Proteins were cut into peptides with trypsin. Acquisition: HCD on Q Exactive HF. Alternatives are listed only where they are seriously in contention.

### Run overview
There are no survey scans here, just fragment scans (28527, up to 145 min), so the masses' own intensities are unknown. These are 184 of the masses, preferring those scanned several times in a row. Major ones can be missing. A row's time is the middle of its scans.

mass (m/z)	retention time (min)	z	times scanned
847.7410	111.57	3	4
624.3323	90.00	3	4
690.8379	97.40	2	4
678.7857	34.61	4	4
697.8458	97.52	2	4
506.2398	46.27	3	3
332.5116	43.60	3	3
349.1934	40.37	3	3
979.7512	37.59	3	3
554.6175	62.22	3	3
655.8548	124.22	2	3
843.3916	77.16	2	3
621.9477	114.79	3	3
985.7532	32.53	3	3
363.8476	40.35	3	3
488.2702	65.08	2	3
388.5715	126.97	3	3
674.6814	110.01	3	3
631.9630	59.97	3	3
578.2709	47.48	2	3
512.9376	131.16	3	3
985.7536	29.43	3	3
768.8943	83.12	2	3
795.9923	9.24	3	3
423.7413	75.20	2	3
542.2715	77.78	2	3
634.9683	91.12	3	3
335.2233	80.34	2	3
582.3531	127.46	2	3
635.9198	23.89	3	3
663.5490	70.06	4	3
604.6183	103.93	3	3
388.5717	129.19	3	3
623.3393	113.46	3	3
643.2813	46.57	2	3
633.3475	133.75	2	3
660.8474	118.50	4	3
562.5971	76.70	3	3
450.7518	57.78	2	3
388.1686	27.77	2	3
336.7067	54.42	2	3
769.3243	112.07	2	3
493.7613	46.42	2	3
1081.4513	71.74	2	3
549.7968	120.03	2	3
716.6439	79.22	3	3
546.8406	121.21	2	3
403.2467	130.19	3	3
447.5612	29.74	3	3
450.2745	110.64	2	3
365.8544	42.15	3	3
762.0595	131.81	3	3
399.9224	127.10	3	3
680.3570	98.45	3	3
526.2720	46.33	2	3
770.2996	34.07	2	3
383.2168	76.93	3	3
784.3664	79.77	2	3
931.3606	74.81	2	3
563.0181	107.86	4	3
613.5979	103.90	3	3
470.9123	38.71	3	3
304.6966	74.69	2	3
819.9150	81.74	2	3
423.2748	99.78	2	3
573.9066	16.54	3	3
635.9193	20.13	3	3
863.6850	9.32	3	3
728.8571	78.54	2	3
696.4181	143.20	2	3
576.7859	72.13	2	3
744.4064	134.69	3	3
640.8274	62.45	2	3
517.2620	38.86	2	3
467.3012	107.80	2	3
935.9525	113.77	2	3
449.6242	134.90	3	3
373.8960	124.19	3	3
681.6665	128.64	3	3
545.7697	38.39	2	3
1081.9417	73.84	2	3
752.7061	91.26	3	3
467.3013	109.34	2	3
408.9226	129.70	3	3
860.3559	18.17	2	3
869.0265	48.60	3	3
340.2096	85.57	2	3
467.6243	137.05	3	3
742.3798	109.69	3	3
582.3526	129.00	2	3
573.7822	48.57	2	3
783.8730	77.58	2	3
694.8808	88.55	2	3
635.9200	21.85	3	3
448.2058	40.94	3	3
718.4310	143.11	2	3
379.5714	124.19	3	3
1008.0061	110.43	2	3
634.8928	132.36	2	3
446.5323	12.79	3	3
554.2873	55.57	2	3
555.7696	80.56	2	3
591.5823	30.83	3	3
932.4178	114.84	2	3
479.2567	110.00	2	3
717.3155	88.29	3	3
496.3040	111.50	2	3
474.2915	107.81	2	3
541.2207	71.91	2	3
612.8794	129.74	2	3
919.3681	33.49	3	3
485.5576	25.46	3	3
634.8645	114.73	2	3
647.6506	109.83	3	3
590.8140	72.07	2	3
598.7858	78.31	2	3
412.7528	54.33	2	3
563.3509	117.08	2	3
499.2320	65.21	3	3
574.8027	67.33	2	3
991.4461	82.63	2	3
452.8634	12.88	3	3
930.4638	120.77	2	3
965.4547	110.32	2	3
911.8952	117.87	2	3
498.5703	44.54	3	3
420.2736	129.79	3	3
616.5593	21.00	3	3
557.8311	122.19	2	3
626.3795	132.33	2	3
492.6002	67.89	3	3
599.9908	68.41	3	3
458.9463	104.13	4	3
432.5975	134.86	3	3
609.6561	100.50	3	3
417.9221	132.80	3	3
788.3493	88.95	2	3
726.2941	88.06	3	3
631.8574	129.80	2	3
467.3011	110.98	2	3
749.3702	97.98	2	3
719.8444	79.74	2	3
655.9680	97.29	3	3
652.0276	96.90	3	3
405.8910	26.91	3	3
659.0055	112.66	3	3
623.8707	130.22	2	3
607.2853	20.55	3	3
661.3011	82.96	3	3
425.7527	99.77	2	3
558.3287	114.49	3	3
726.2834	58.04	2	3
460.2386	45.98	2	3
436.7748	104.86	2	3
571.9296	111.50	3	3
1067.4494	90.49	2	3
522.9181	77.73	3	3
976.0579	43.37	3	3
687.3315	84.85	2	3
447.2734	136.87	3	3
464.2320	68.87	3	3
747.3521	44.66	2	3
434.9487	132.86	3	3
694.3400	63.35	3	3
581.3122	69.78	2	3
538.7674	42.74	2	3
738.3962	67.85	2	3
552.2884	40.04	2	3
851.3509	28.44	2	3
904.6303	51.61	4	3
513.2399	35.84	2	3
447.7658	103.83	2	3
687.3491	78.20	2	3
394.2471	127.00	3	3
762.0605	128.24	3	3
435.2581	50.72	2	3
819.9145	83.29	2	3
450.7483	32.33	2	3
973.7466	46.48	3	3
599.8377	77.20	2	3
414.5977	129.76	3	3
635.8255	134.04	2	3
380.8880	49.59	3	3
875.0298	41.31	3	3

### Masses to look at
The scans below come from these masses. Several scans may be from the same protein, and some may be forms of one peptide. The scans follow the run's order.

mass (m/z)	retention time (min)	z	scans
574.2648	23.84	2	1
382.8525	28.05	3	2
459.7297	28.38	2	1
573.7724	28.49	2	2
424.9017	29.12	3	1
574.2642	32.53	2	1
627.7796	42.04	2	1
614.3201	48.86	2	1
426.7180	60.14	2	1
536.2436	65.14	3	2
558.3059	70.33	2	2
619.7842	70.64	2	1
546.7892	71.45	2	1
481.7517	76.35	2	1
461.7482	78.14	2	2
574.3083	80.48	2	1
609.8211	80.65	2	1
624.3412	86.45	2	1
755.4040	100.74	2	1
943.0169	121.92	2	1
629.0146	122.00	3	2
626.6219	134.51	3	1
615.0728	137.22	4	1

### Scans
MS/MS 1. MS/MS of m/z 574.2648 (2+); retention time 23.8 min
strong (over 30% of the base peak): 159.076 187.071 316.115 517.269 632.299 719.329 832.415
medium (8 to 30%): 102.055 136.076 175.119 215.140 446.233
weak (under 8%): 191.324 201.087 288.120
Matched peaks: [(175.119, "y1+ +R"), (446.233, "y4+ +AAE"), (517.269, "y5+ +A"), (632.299, "y6+ +N(+0.98)"), (719.329, "y7+ +S"), (832.415, "y8+ +L"), (187.071, "b2+ +DA"), (316.115, "b3+ +E"), (159.076, "a2+"), (288.120, "a3+"), (201.087, "AE internal"), (102.055, "imm E")]
Best match: DAELSN(+0.98)AAAER [99%]

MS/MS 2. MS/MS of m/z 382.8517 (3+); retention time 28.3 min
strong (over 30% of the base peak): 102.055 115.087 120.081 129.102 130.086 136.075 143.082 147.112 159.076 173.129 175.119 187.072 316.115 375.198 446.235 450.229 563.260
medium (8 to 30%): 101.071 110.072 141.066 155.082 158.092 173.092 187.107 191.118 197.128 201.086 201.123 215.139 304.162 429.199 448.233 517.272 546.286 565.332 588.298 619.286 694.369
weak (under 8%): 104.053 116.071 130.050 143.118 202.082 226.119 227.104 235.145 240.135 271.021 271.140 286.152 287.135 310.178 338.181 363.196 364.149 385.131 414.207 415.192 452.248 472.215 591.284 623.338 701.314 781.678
Relative to scan 1, the neutral mass is about 0.98 Da lighter. Recurring here: that scan's b2+, b3+, y1+, y4+ and y5+.
Matched peaks: [(175.119, "y1+ +R"), (304.162, "y2+ +E"), (375.198, "y3+ +A"), (446.235, "y4+ +A"), (517.272, "y5+ +A"), (187.072, "b2+ +DA"), (316.115, "b3+ +E"), (429.199, "b4+ +L"), (701.314, "b7+ +SNA"), (158.092, "y1-NH3+"), (286.152, "y2-H2O+"), (287.135, "y2-NH3+"), (159.076, "a2+"), (102.055, "imm E")]
Best match: DAELSNAAAER [99%]

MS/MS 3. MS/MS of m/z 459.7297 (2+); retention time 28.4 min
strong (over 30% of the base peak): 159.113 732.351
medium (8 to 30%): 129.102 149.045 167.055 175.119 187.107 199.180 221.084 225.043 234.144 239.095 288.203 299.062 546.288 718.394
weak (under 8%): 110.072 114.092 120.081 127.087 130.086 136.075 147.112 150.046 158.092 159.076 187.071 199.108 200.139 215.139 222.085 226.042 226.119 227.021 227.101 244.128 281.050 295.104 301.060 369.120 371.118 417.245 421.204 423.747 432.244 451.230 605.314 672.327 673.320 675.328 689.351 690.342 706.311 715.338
Matched peaks: [(175.119, "y1+ +R"), (288.203, "y2+ +L"), (417.245, "y3+ +E"), (546.288, "y4+ +E"), (675.328, "y5+ +E"), (732.351, "y6+ +G"), (187.107, "b2+ +SV"), (244.128, "b3+ +G"), (158.092, "y1-NH3+"), (226.119, "b3-H2O+"), (159.113, "a2+"), (159.076, "GE-CO internal"), (187.071, "GE internal")]
Best match: SVGEEELR [99%]

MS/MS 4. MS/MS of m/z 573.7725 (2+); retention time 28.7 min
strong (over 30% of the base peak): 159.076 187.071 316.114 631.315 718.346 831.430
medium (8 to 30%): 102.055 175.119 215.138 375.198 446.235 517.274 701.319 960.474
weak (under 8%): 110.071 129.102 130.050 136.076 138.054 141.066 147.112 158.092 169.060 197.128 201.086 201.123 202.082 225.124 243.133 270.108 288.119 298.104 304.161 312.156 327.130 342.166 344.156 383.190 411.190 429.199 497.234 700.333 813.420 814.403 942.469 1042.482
The same neutral mass as scan 2, in a different charge state and at about the same time. The peaks in common include scan 2's b2+, b3+, b4+, y1+, y2+, y3+, y4+ and y5+.
Matched peaks: [(175.119, "y1+ +R"), (304.161, "y2+ +E"), (375.198, "y3+ +A"), (446.235, "y4+ +A"), (517.274, "y5+ +A"), (631.315, "y6+ +N"), (718.346, "y7+ +S"), (831.430, "y8+ +L"), (960.474, "y9+ +E"), (187.071, "b2+ +DA"), (316.114, "b3+ +E"), (429.199, "b4+ +L"), (158.092, "y1-NH3+"), (700.333, "y7-H2O+"), (813.420, "y8-H2O+"), (814.403, "y8-NH3+"), (942.469, "y9-H2O+"), (169.060, "b2-H2O+"), (298.104, "b3-H2O+"), (411.190, "b4-H2O+"), (159.076, "a2+"), (288.119, "a3+"), (201.086, "AE internal"), (201.123, "LS internal"), (202.082, "SN internal"), (215.138, "EL-CO internal"), (225.124, "EL-H2O internal"), (243.133, "EL internal"), (344.156, "SNAA internal"), (102.055, "imm E")]
Best match: DAELSNAAAER [99%]

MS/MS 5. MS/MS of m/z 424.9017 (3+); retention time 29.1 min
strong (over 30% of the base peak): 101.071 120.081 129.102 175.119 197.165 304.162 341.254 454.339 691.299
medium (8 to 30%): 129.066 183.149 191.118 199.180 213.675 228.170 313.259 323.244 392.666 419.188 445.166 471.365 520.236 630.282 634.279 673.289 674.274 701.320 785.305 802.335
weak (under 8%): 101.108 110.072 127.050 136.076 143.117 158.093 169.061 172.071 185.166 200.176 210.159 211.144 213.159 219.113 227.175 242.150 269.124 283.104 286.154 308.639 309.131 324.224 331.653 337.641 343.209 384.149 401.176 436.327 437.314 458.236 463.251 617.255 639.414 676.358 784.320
Matched peaks: [(175.119, "y1+ +R"), (304.162, "y2+ +E"), (419.188, "y3+ +D"), (520.236, "y4+ +T"), (634.279, "y5+ +N"), (691.299, "y6+ +G"), (228.170, "b2+ +KV"), (341.254, "b3+ +L"), (454.339, "b4+ +I"), (639.414, "b6+ +QG"), (158.093, "y1-NH3+"), (286.154, "y2-H2O+"), (401.176, "y3-H2O+"), (617.255, "y5-NH3+"), (308.639, "y5-H2O++"), (309.131, "y5-NH3++"), (673.289, "y6-H2O+"), (674.274, "y6-NH3+"), (337.641, "y6-NH3++"), (802.335, "y7-NH3+"), (210.159, "b2-H2O+"), (211.144, "b2-NH3+"), (323.244, "b3-H2O+"), (324.224, "b3-NH3+"), (436.327, "b4-H2O+"), (437.314, "b4-NH3+"), (101.108, "a1+"), (200.176, "a2+"), (313.259, "a3+"), (172.071, "GN internal"), (185.166, "VL-CO internal"), (199.180, "LI-CO internal"), (213.159, "VL internal"), (227.175, "LI internal"), (242.150, "IQ internal"), (101.071, "imm Q")]
Best match: KVLIQGNTDER [99%]

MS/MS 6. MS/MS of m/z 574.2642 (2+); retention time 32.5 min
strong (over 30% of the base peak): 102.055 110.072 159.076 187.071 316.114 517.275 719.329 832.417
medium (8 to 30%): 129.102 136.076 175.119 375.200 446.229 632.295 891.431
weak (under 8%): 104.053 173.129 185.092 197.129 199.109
Same precursor as scan 1, but 9 min later. Recurring here: scan 1's b2+, b3+, y1+, y4+, y5+, y6+, y7+ and y8+.
Matched peaks: [(175.119, "y1+ +R"), (375.200, "y3+ +AE"), (446.229, "y4+ +A"), (517.275, "y5+ +A"), (632.295, "y6+ +N(+0.98)"), (719.329, "y7+ +S"), (832.417, "y8+ +L"), (187.071, "b2+ +DA"), (316.114, "b3+ +E"), (159.076, "a2+"), (102.055, "imm E")]
Best match: DAELSN(+0.98)AAAER [99%]

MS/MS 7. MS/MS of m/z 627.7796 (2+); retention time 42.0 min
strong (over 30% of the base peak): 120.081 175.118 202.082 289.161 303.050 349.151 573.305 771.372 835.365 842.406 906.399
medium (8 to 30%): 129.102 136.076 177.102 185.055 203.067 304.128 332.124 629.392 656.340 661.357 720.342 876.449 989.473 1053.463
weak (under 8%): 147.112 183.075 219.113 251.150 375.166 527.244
Matched peaks: [(175.118, "y1+ +R"), (289.161, "y3+ +GG"), (573.305, "y6+ +GNI"), (720.342, "y7+ +M(+15.99)"), (835.365, "y8+ +D"), (906.399, "y9+ +A"), (1053.463, "y10+ +F"), (527.244, "y10++"), (202.082, "b2+ +SN"), (349.151, "b3+ +F"), (656.340, "y7-CH4SO+"), (771.372, "y8-CH4SO+"), (842.406, "y9-CH4SO+"), (989.473, "y10-CH4SO+"), (185.055, "b2-NH3+"), (332.124, "b3-NH3+"), (219.113, "FA internal"), (120.081, "imm F")]
Best match: SNFADM(+15.99)GNIGGR [99%]

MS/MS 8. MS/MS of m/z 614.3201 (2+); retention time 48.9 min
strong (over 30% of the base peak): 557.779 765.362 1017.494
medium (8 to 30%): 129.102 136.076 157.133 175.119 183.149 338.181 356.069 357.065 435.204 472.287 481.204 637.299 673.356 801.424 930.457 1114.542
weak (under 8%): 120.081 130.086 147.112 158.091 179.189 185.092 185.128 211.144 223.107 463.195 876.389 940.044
Matched peaks: [(175.119, "y1+ +R"), (472.287, "y4+ +PLS"), (673.356, "y6+ +SN"), (801.424, "y7+ +Q"), (930.457, "y8+ +E"), (1017.494, "y9+ +S"), (1114.542, "y10+ +P"), (557.779, "y10++"), (211.144, "b2+ +IP"), (158.091, "y1-NH3+"), (183.149, "a2+"), (185.092, "PS internal")]
Best match: IPSEQSNPLSR [99%]

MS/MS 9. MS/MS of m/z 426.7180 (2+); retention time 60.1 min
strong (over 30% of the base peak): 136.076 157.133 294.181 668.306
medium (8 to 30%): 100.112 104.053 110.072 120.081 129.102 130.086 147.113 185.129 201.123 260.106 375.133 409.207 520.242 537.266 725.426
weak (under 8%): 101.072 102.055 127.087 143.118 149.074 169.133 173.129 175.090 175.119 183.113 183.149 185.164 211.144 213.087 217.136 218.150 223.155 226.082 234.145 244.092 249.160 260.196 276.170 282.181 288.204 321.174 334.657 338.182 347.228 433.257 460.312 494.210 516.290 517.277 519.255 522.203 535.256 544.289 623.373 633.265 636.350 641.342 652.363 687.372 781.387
Matched peaks: [(147.113, "y1+ +K"), (294.181, "y2+ +F"), (409.207, "y3+ +D"), (537.266, "y4+ +Q"), (668.306, "y5+ +M"), (334.657, "y5++"), (781.387, "y6+ +L"), (185.129, "b2+ +AL"), (129.102, "y1-H2O+"), (130.086, "y1-NH3+"), (276.170, "y2-H2O+"), (519.255, "y4-H2O+"), (520.242, "y4-NH3+"), (157.133, "a2+"), (244.092, "QD internal"), (260.106, "MQ internal"), (375.133, "MQD internal"), (522.203, "MQDF internal"), (101.072, "imm Q"), (104.053, "imm M"), (120.081, "imm F")]
Best match: ALMQDFK [99%]

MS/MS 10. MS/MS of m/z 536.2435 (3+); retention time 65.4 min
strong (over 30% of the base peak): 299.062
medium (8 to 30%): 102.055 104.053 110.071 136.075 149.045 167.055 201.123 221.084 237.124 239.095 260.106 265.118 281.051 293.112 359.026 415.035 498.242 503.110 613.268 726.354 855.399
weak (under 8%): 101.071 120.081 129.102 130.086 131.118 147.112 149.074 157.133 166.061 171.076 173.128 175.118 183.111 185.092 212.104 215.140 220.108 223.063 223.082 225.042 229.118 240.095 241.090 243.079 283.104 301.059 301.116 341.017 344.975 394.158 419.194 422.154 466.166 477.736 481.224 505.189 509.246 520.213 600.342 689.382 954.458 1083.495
Matched peaks: [(175.118, "y1+ +R"), (498.242, "y4+ +GHE"), (613.268, "y5+ +D"), (726.354, "y6+ +L"), (855.399, "y7+ +E"), (954.458, "y8+ +V"), (477.736, "y8++"), (1083.495, "y9+ +E"), (260.106, "b2+ +MQ"), (419.194, "y7-H2O++"), (243.079, "b2-NH3+"), (394.158, "TYE internal"), (101.071, "imm Q"), (102.055, "imm E"), (104.053, "imm M"), (110.071, "imm H"), (136.075, "imm Y")]
Best match: MQTYEVELDGHER [99%]

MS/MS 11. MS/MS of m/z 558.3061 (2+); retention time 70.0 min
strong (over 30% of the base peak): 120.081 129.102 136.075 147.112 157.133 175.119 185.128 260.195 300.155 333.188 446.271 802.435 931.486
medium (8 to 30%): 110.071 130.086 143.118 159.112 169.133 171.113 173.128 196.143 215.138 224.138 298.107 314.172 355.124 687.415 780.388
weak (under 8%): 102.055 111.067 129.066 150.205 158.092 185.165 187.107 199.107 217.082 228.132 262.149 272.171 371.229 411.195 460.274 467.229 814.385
Matched peaks: [(175.119, "y1+ +R"), (262.149, "y2+ +S"), (333.188, "y3+ +A"), (446.271, "y4+ +I"), (687.415, "y6+ +QL"), (802.435, "y7+ +D"), (931.486, "y8+ +E"), (185.128, "b2+ +AI"), (314.172, "b3+ +E"), (158.092, "y1-NH3+"), (157.133, "a2+"), (102.055, "imm E")]
Best match: AIEDQLIASR [99%]

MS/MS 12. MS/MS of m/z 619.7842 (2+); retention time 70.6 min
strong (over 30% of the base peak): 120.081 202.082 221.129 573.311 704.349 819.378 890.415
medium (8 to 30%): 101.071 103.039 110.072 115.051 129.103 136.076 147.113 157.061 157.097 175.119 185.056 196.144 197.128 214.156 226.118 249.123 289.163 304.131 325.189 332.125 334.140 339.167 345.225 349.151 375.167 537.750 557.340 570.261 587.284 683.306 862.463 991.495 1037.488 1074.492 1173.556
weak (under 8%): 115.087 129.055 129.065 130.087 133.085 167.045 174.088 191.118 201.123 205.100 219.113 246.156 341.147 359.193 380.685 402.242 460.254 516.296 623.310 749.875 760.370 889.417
Compared with scan 7, this peptide measures about 15.99 Da lighter. Shared peaks include that scan's b2+, b3+, y1+, y3+ and y6+. Shifted by that mass: scan 7's y7+ to 704.349, y8+ to 819.378, y9+ to 890.415, y10+ to 1037.488.
Matched peaks: [(175.119, "y1+ +R"), (289.163, "y3+ +GG"), (402.242, "y4+ +I"), (516.296, "y5+ +N"), (573.311, "y6+ +G"), (704.349, "y7+ +M"), (819.378, "y8+ +D"), (890.415, "y9+ +A"), (1037.488, "y10+ +F"), (202.082, "b2+ +SN"), (349.151, "b3+ +F"), (185.056, "b2-NH3+"), (332.125, "b3-NH3+"), (174.088, "a2+"), (115.051, "GG internal"), (191.118, "FA-CO internal"), (219.113, "FA internal"), (334.140, "FAD internal"), (120.081, "imm F")]
Best match: SNFADMGNIGGR [99%]

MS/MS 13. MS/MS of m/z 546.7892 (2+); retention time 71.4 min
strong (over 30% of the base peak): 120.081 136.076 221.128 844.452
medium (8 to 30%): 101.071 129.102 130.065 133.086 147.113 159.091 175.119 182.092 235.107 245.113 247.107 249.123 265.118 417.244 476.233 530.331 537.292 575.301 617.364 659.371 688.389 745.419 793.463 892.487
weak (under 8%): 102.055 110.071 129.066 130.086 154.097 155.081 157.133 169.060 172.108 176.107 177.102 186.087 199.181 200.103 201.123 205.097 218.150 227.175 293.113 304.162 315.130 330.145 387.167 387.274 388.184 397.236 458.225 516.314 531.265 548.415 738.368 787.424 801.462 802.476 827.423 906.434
Matched peaks: [(175.119, "y1+ +R"), (304.162, "y2+ +E"), (417.244, "y3+ +I"), (530.331, "y4+ +I"), (659.371, "y5+ +E"), (787.424, "y6+ +Q"), (844.452, "y7+ +G"), (249.123, "b2+ +TF"), (827.423, "y7-NH3+"), (221.128, "a2+"), (177.102, "FG-CO internal"), (186.087, "GQ internal"), (199.181, "II-CO internal"), (205.097, "FG internal"), (227.175, "II internal"), (315.130, "GQE internal"), (101.071, "imm Q"), (102.055, "imm E"), (120.081, "imm F")]
Best match: TFGQEIIER [99%]

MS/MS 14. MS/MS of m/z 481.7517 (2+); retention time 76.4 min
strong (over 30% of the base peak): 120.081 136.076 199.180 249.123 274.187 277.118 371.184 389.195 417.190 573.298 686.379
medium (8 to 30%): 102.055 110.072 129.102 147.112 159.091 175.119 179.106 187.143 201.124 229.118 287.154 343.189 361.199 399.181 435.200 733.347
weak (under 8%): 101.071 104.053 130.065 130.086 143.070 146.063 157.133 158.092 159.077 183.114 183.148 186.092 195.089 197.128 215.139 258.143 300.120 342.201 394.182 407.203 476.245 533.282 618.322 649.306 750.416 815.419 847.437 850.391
Matched peaks: [(175.119, "y1+ +R"), (274.187, "y2+ +V"), (476.245, "y4+ +SD"), (573.298, "y5+ +P"), (287.154, "y5++"), (686.379, "y6+ +L"), (815.419, "y7+ +E"), (277.118, "b2+ +FE"), (158.092, "y1-NH3+"), (249.123, "a2+"), (300.120, "PSD internal"), (102.055, "imm E"), (120.081, "imm F")]
Best match: FELPSDVR [99%]

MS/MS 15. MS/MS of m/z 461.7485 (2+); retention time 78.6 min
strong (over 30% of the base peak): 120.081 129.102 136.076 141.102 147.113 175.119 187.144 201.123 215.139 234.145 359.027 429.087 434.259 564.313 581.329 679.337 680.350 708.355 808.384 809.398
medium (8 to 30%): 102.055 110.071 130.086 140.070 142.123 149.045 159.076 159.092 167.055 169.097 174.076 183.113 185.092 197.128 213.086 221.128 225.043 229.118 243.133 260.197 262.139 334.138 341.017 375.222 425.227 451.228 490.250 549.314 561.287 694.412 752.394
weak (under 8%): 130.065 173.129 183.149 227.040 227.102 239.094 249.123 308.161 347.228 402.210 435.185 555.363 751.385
Matched peaks: [(147.113, "y1+ +K"), (262.139, "y2+ +D"), (375.222, "y3+ +I"), (490.250, "y4+ +D"), (561.287, "y5+ +A"), (708.355, "y6+ +F"), (809.398, "y7+ +T"), (215.139, "b2+ +IT"), (129.102, "y1-H2O+"), (130.086, "y1-NH3+"), (197.128, "b2-H2O+"), (187.144, "a2+"), (334.138, "FAD internal"), (435.185, "TFAD internal"), (120.081, "imm F")]
Best match: ITFADIDK [99%]

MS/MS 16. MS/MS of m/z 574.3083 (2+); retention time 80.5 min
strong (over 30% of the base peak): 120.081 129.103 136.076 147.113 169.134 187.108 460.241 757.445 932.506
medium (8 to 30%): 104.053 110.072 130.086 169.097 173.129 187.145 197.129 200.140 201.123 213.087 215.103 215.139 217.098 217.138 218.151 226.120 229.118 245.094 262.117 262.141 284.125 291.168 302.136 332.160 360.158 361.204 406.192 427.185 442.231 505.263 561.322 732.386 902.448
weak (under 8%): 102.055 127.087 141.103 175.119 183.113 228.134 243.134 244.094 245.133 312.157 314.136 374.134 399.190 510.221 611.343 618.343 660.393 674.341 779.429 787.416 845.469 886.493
Matched peaks: [(147.113, "y1+ +K"), (291.168, "y3+ +GS"), (406.192, "y4+ +D"), (505.263, "y5+ +V"), (618.343, "y6+ +L"), (732.386, "y7+ +N"), (845.469, "y8+ +L"), (932.506, "y9+ +S"), (215.103, "b2+ +DV"), (302.136, "b3+ +S"), (129.103, "y1-H2O+"), (130.086, "y1-NH3+"), (284.125, "b3-H2O+"), (187.108, "a2+"), (442.231, "NLVD internal")]
Best match: DVSLNLVDGSK picked at isotope +1 [90%]

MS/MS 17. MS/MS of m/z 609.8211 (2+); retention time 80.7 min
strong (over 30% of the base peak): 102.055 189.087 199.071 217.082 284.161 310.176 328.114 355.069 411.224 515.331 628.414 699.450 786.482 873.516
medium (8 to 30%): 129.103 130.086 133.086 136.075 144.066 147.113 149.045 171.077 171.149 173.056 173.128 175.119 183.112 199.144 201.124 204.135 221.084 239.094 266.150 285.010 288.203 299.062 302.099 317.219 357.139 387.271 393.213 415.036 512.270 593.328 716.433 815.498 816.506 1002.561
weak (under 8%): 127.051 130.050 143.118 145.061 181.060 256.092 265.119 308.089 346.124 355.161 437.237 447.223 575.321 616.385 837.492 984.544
Matched peaks: [(175.119, "y1+ +R"), (288.203, "y2+ +L"), (387.271, "y3+ +V"), (515.331, "y4+ +Q"), (628.414, "y5+ +L"), (699.450, "y6+ +A"), (786.482, "y7+ +S"), (873.516, "y8+ +S"), (1002.561, "y9+ +E"), (217.082, "b2+ +DT"), (346.124, "b3+ +E"), (984.544, "y9-H2O+"), (199.071, "b2-H2O+"), (328.114, "b3-H2O+"), (189.087, "a2+"), (102.055, "imm E")]
Best match: DTESSALQVLR [99%]
Apparently also in the isolation window: GDEVVTAGGILGK [z=2] - y1+ 147.113, b2+ 173.056, y2+ 204.135, b3+ 302.099, y3+ 317.219, y8+ 716.433, y9+ 815.498

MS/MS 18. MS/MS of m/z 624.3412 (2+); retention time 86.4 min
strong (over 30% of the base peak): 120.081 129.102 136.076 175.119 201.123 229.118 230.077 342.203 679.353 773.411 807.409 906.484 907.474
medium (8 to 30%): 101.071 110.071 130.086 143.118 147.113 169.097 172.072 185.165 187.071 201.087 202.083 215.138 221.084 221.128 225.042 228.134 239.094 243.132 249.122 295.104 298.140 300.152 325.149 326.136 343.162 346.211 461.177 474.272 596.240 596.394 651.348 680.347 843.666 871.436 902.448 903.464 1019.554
Matched peaks: [(175.119, "y1+ +R"), (679.353, "y6+"), (807.409, "y7+ +Q"), (906.484, "y8+ +V"), (1019.554, "y9+ +I"), (229.118, "b2+ +ID"), (342.203, "b3+ +I"), (201.123, "a2+"), (172.072, "GN internal"), (228.134, "VQ internal"), (101.071, "imm Q"), (120.081, "imm F")]
Best match: IDIVQGNFVSR [99%]

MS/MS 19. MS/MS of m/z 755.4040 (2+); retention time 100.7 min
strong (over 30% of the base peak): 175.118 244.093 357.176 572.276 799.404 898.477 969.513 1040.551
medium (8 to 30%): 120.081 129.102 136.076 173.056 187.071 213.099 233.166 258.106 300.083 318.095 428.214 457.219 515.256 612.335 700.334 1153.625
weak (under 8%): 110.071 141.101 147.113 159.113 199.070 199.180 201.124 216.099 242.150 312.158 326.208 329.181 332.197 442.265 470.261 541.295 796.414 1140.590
Matched peaks: [(175.118, "y1+ +R"), (515.256, "y5+"), (572.276, "y6+ +G"), (700.334, "y7+ +Q"), (799.404, "y8+ +V"), (898.477, "y9+ +V"), (969.513, "y10+ +A"), (1040.551, "y11+ +A"), (1153.625, "y12+ +I"), (173.056, "b2+ +DG"), (244.093, "b3+ +A"), (357.176, "b4+ +L"), (470.261, "b5+ +I"), (541.295, "b6+ +A"), (612.335, "b7+ +A"), (216.099, "a3+"), (329.181, "a4+"), (442.265, "a5+"), (187.071, "AD internal"), (242.150, "GAL internal")]
Best match: DGALIAAVVQGGPADR [99%]

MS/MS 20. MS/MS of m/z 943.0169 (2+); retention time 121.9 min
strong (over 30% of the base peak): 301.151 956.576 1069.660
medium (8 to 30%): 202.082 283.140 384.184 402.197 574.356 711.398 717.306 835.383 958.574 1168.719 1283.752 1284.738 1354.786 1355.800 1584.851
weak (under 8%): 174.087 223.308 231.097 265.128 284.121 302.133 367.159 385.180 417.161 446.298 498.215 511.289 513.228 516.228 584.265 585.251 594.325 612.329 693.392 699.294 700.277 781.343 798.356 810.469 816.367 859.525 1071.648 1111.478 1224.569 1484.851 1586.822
Matched peaks: [(446.298, "y4+"), (574.356, "y5+ +Q"), (859.525, "y8+ +ATI"), (956.576, "y9+ +P"), (1069.660, "y10+ +L"), (1168.719, "y11+ +V"), (1283.752, "y12+ +D"), (1354.786, "y13+ +A"), (202.082, "b2+ +NS"), (301.151, "b3+ +V"), (402.197, "b4+ +T"), (717.306, "b7+ +EAD"), (816.367, "b8+ +V"), (283.140, "b3-H2O+"), (284.121, "b3-NH3+"), (384.184, "b4-H2O+"), (513.228, "b5-H2O+"), (584.265, "b6-H2O+"), (585.251, "b6-NH3+"), (699.294, "b7-H2O+"), (700.277, "b7-NH3+"), (798.356, "b8-H2O+"), (174.087, "a2+"), (231.097, "TE internal"), (302.133, "TEA internal"), (417.161, "TEAD internal"), (511.289, "PATIQ internal"), (1355.800, "y13+ isotope")]
Best match: NSVTEADVLPATIQTVVK [99%]

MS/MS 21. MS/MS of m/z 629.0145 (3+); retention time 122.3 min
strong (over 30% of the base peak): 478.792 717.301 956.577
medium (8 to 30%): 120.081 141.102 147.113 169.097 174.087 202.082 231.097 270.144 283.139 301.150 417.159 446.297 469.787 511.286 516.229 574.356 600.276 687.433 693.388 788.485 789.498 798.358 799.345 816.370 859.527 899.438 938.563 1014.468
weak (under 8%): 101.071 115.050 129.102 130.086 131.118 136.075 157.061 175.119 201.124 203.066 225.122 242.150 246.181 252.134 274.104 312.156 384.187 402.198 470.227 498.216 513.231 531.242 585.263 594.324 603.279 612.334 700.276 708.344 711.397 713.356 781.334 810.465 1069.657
Same neutral mass as scan 20, in a different charge state and at about the same time. The peaks in common include scan 20's b4+, b7+, b8+, y4+, y5+, y8+, y9+ and y10+.
Matched peaks: [(147.113, "y1+ +K"), (246.181, "y2+ +V"), (446.297, "y4+ +TV"), (574.356, "y5+ +Q"), (687.433, "y6+ +I"), (788.485, "y7+ +T"), (859.527, "y8+ +A"), (956.577, "y9+ +P"), (478.792, "y9++"), (1069.657, "y10+ +L"), (202.082, "b2+ +NS"), (301.150, "b3+ +V"), (402.198, "b4+ +T"), (531.242, "b5+ +E"), (717.301, "b7+ +AD"), (816.370, "b8+ +V"), (129.102, "y1-H2O+"), (130.086, "y1-NH3+"), (938.563, "y9-H2O+"), (469.787, "y9-H2O++"), (283.139, "b3-H2O+"), (384.187, "b4-H2O+"), (513.231, "b5-H2O+"), (700.276, "b7-NH3+"), (798.358, "b8-H2O+"), (799.345, "b8-NH3+"), (174.087, "a2+"), (141.102, "PA-CO internal"), (169.097, "PA internal"), (201.124, "VT internal"), (231.097, "TE internal"), (242.150, "IQ internal"), (252.134, "PAT-H2O internal"), (270.144, "PAT internal"), (417.159, "TEAD internal"), (511.286, "PATIQ internal"), (612.334, "PATIQT internal"), (101.071, "imm Q")]
Best match: NSVTEADVLPATIQTVVK [99%]

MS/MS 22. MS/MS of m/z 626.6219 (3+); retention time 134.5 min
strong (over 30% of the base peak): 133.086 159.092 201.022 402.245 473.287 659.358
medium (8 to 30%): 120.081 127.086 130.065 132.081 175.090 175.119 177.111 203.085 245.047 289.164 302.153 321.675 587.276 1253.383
Matched peaks: [(175.119, "y1+ +R"), (289.164, "y2+ +N"), (402.245, "y3+ +L"), (473.287, "y4+ +A"), (659.358, "y5+ +W"), (203.085, "b2+ +AM"), (302.153, "b3+ +V"), (321.675, "y5-NH3++"), (175.090, "a2+"), (159.092, "imm W")]
Best match: AMVADWSDDDIWALNR [90%]

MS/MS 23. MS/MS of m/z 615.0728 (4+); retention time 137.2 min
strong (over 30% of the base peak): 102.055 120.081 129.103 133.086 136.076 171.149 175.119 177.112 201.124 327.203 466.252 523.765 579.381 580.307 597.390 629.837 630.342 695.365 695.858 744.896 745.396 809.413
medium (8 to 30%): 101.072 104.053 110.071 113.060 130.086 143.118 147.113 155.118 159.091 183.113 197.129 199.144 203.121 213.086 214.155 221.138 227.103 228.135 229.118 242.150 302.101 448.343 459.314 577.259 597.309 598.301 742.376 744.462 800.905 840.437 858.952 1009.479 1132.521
Matched peaks: [(175.119, "y1+ +R"), (459.314, "y3+ +KR"), (466.252, "y7++"), (523.765, "y8++ +D"), (580.307, "y9++ +L"), (629.837, "y10++ +V"), (695.365, "y11++ +M"), (744.896, "y12++ +V"), (809.413, "y13++ +E"), (858.952, "y14++ +V"), (199.144, "b2+ +VV"), (327.203, "b3+ +Q"), (840.437, "b8+"), (800.905, "y13-NH3++"), (171.149, "a2+"), (101.072, "imm Q"), (102.055, "imm E"), (104.053, "imm M"), (630.342, "y10++ isotope"), (745.396, "y12++ isotope")]
Best match: VVQLGDEVEVMVLDIDEDKRR [99%]

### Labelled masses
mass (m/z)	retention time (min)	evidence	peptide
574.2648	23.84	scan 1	DAELSN(+0.98)AAAER
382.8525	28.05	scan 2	DAELSNAAAER
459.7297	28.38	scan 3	SVGEEELR
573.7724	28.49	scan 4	DAELSNAAAER
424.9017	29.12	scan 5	KVLIQGNTDER
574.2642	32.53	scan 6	DAELSN(+0.98)AAAER
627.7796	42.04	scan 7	SNFADM(+15.99)GNIGGR
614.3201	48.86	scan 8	IPSEQSNPLSR
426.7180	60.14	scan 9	ALMQDFK
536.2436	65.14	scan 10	MQTYEVELDGHER
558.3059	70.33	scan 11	AIEDQLIASR
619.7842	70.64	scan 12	SNFADMGNIGGR
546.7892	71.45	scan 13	TFGQEIIER
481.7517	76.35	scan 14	FELPSDVR
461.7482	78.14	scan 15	ITFADIDK
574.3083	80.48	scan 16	DVSLNLVDGSK picked at isotope +1
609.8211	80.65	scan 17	DTESSALQVLR
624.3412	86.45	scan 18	IDIVQGNFVSR
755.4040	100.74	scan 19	DGALIAAVVQGGPADR
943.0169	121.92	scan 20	NSVTEADVLPATIQTVVK
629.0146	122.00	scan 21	NSVTEADVLPATIQTVVK
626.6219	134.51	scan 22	AMVADWSDDDIWALNR
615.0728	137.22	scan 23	VVQLGDEVEVMVLDIDEDKRR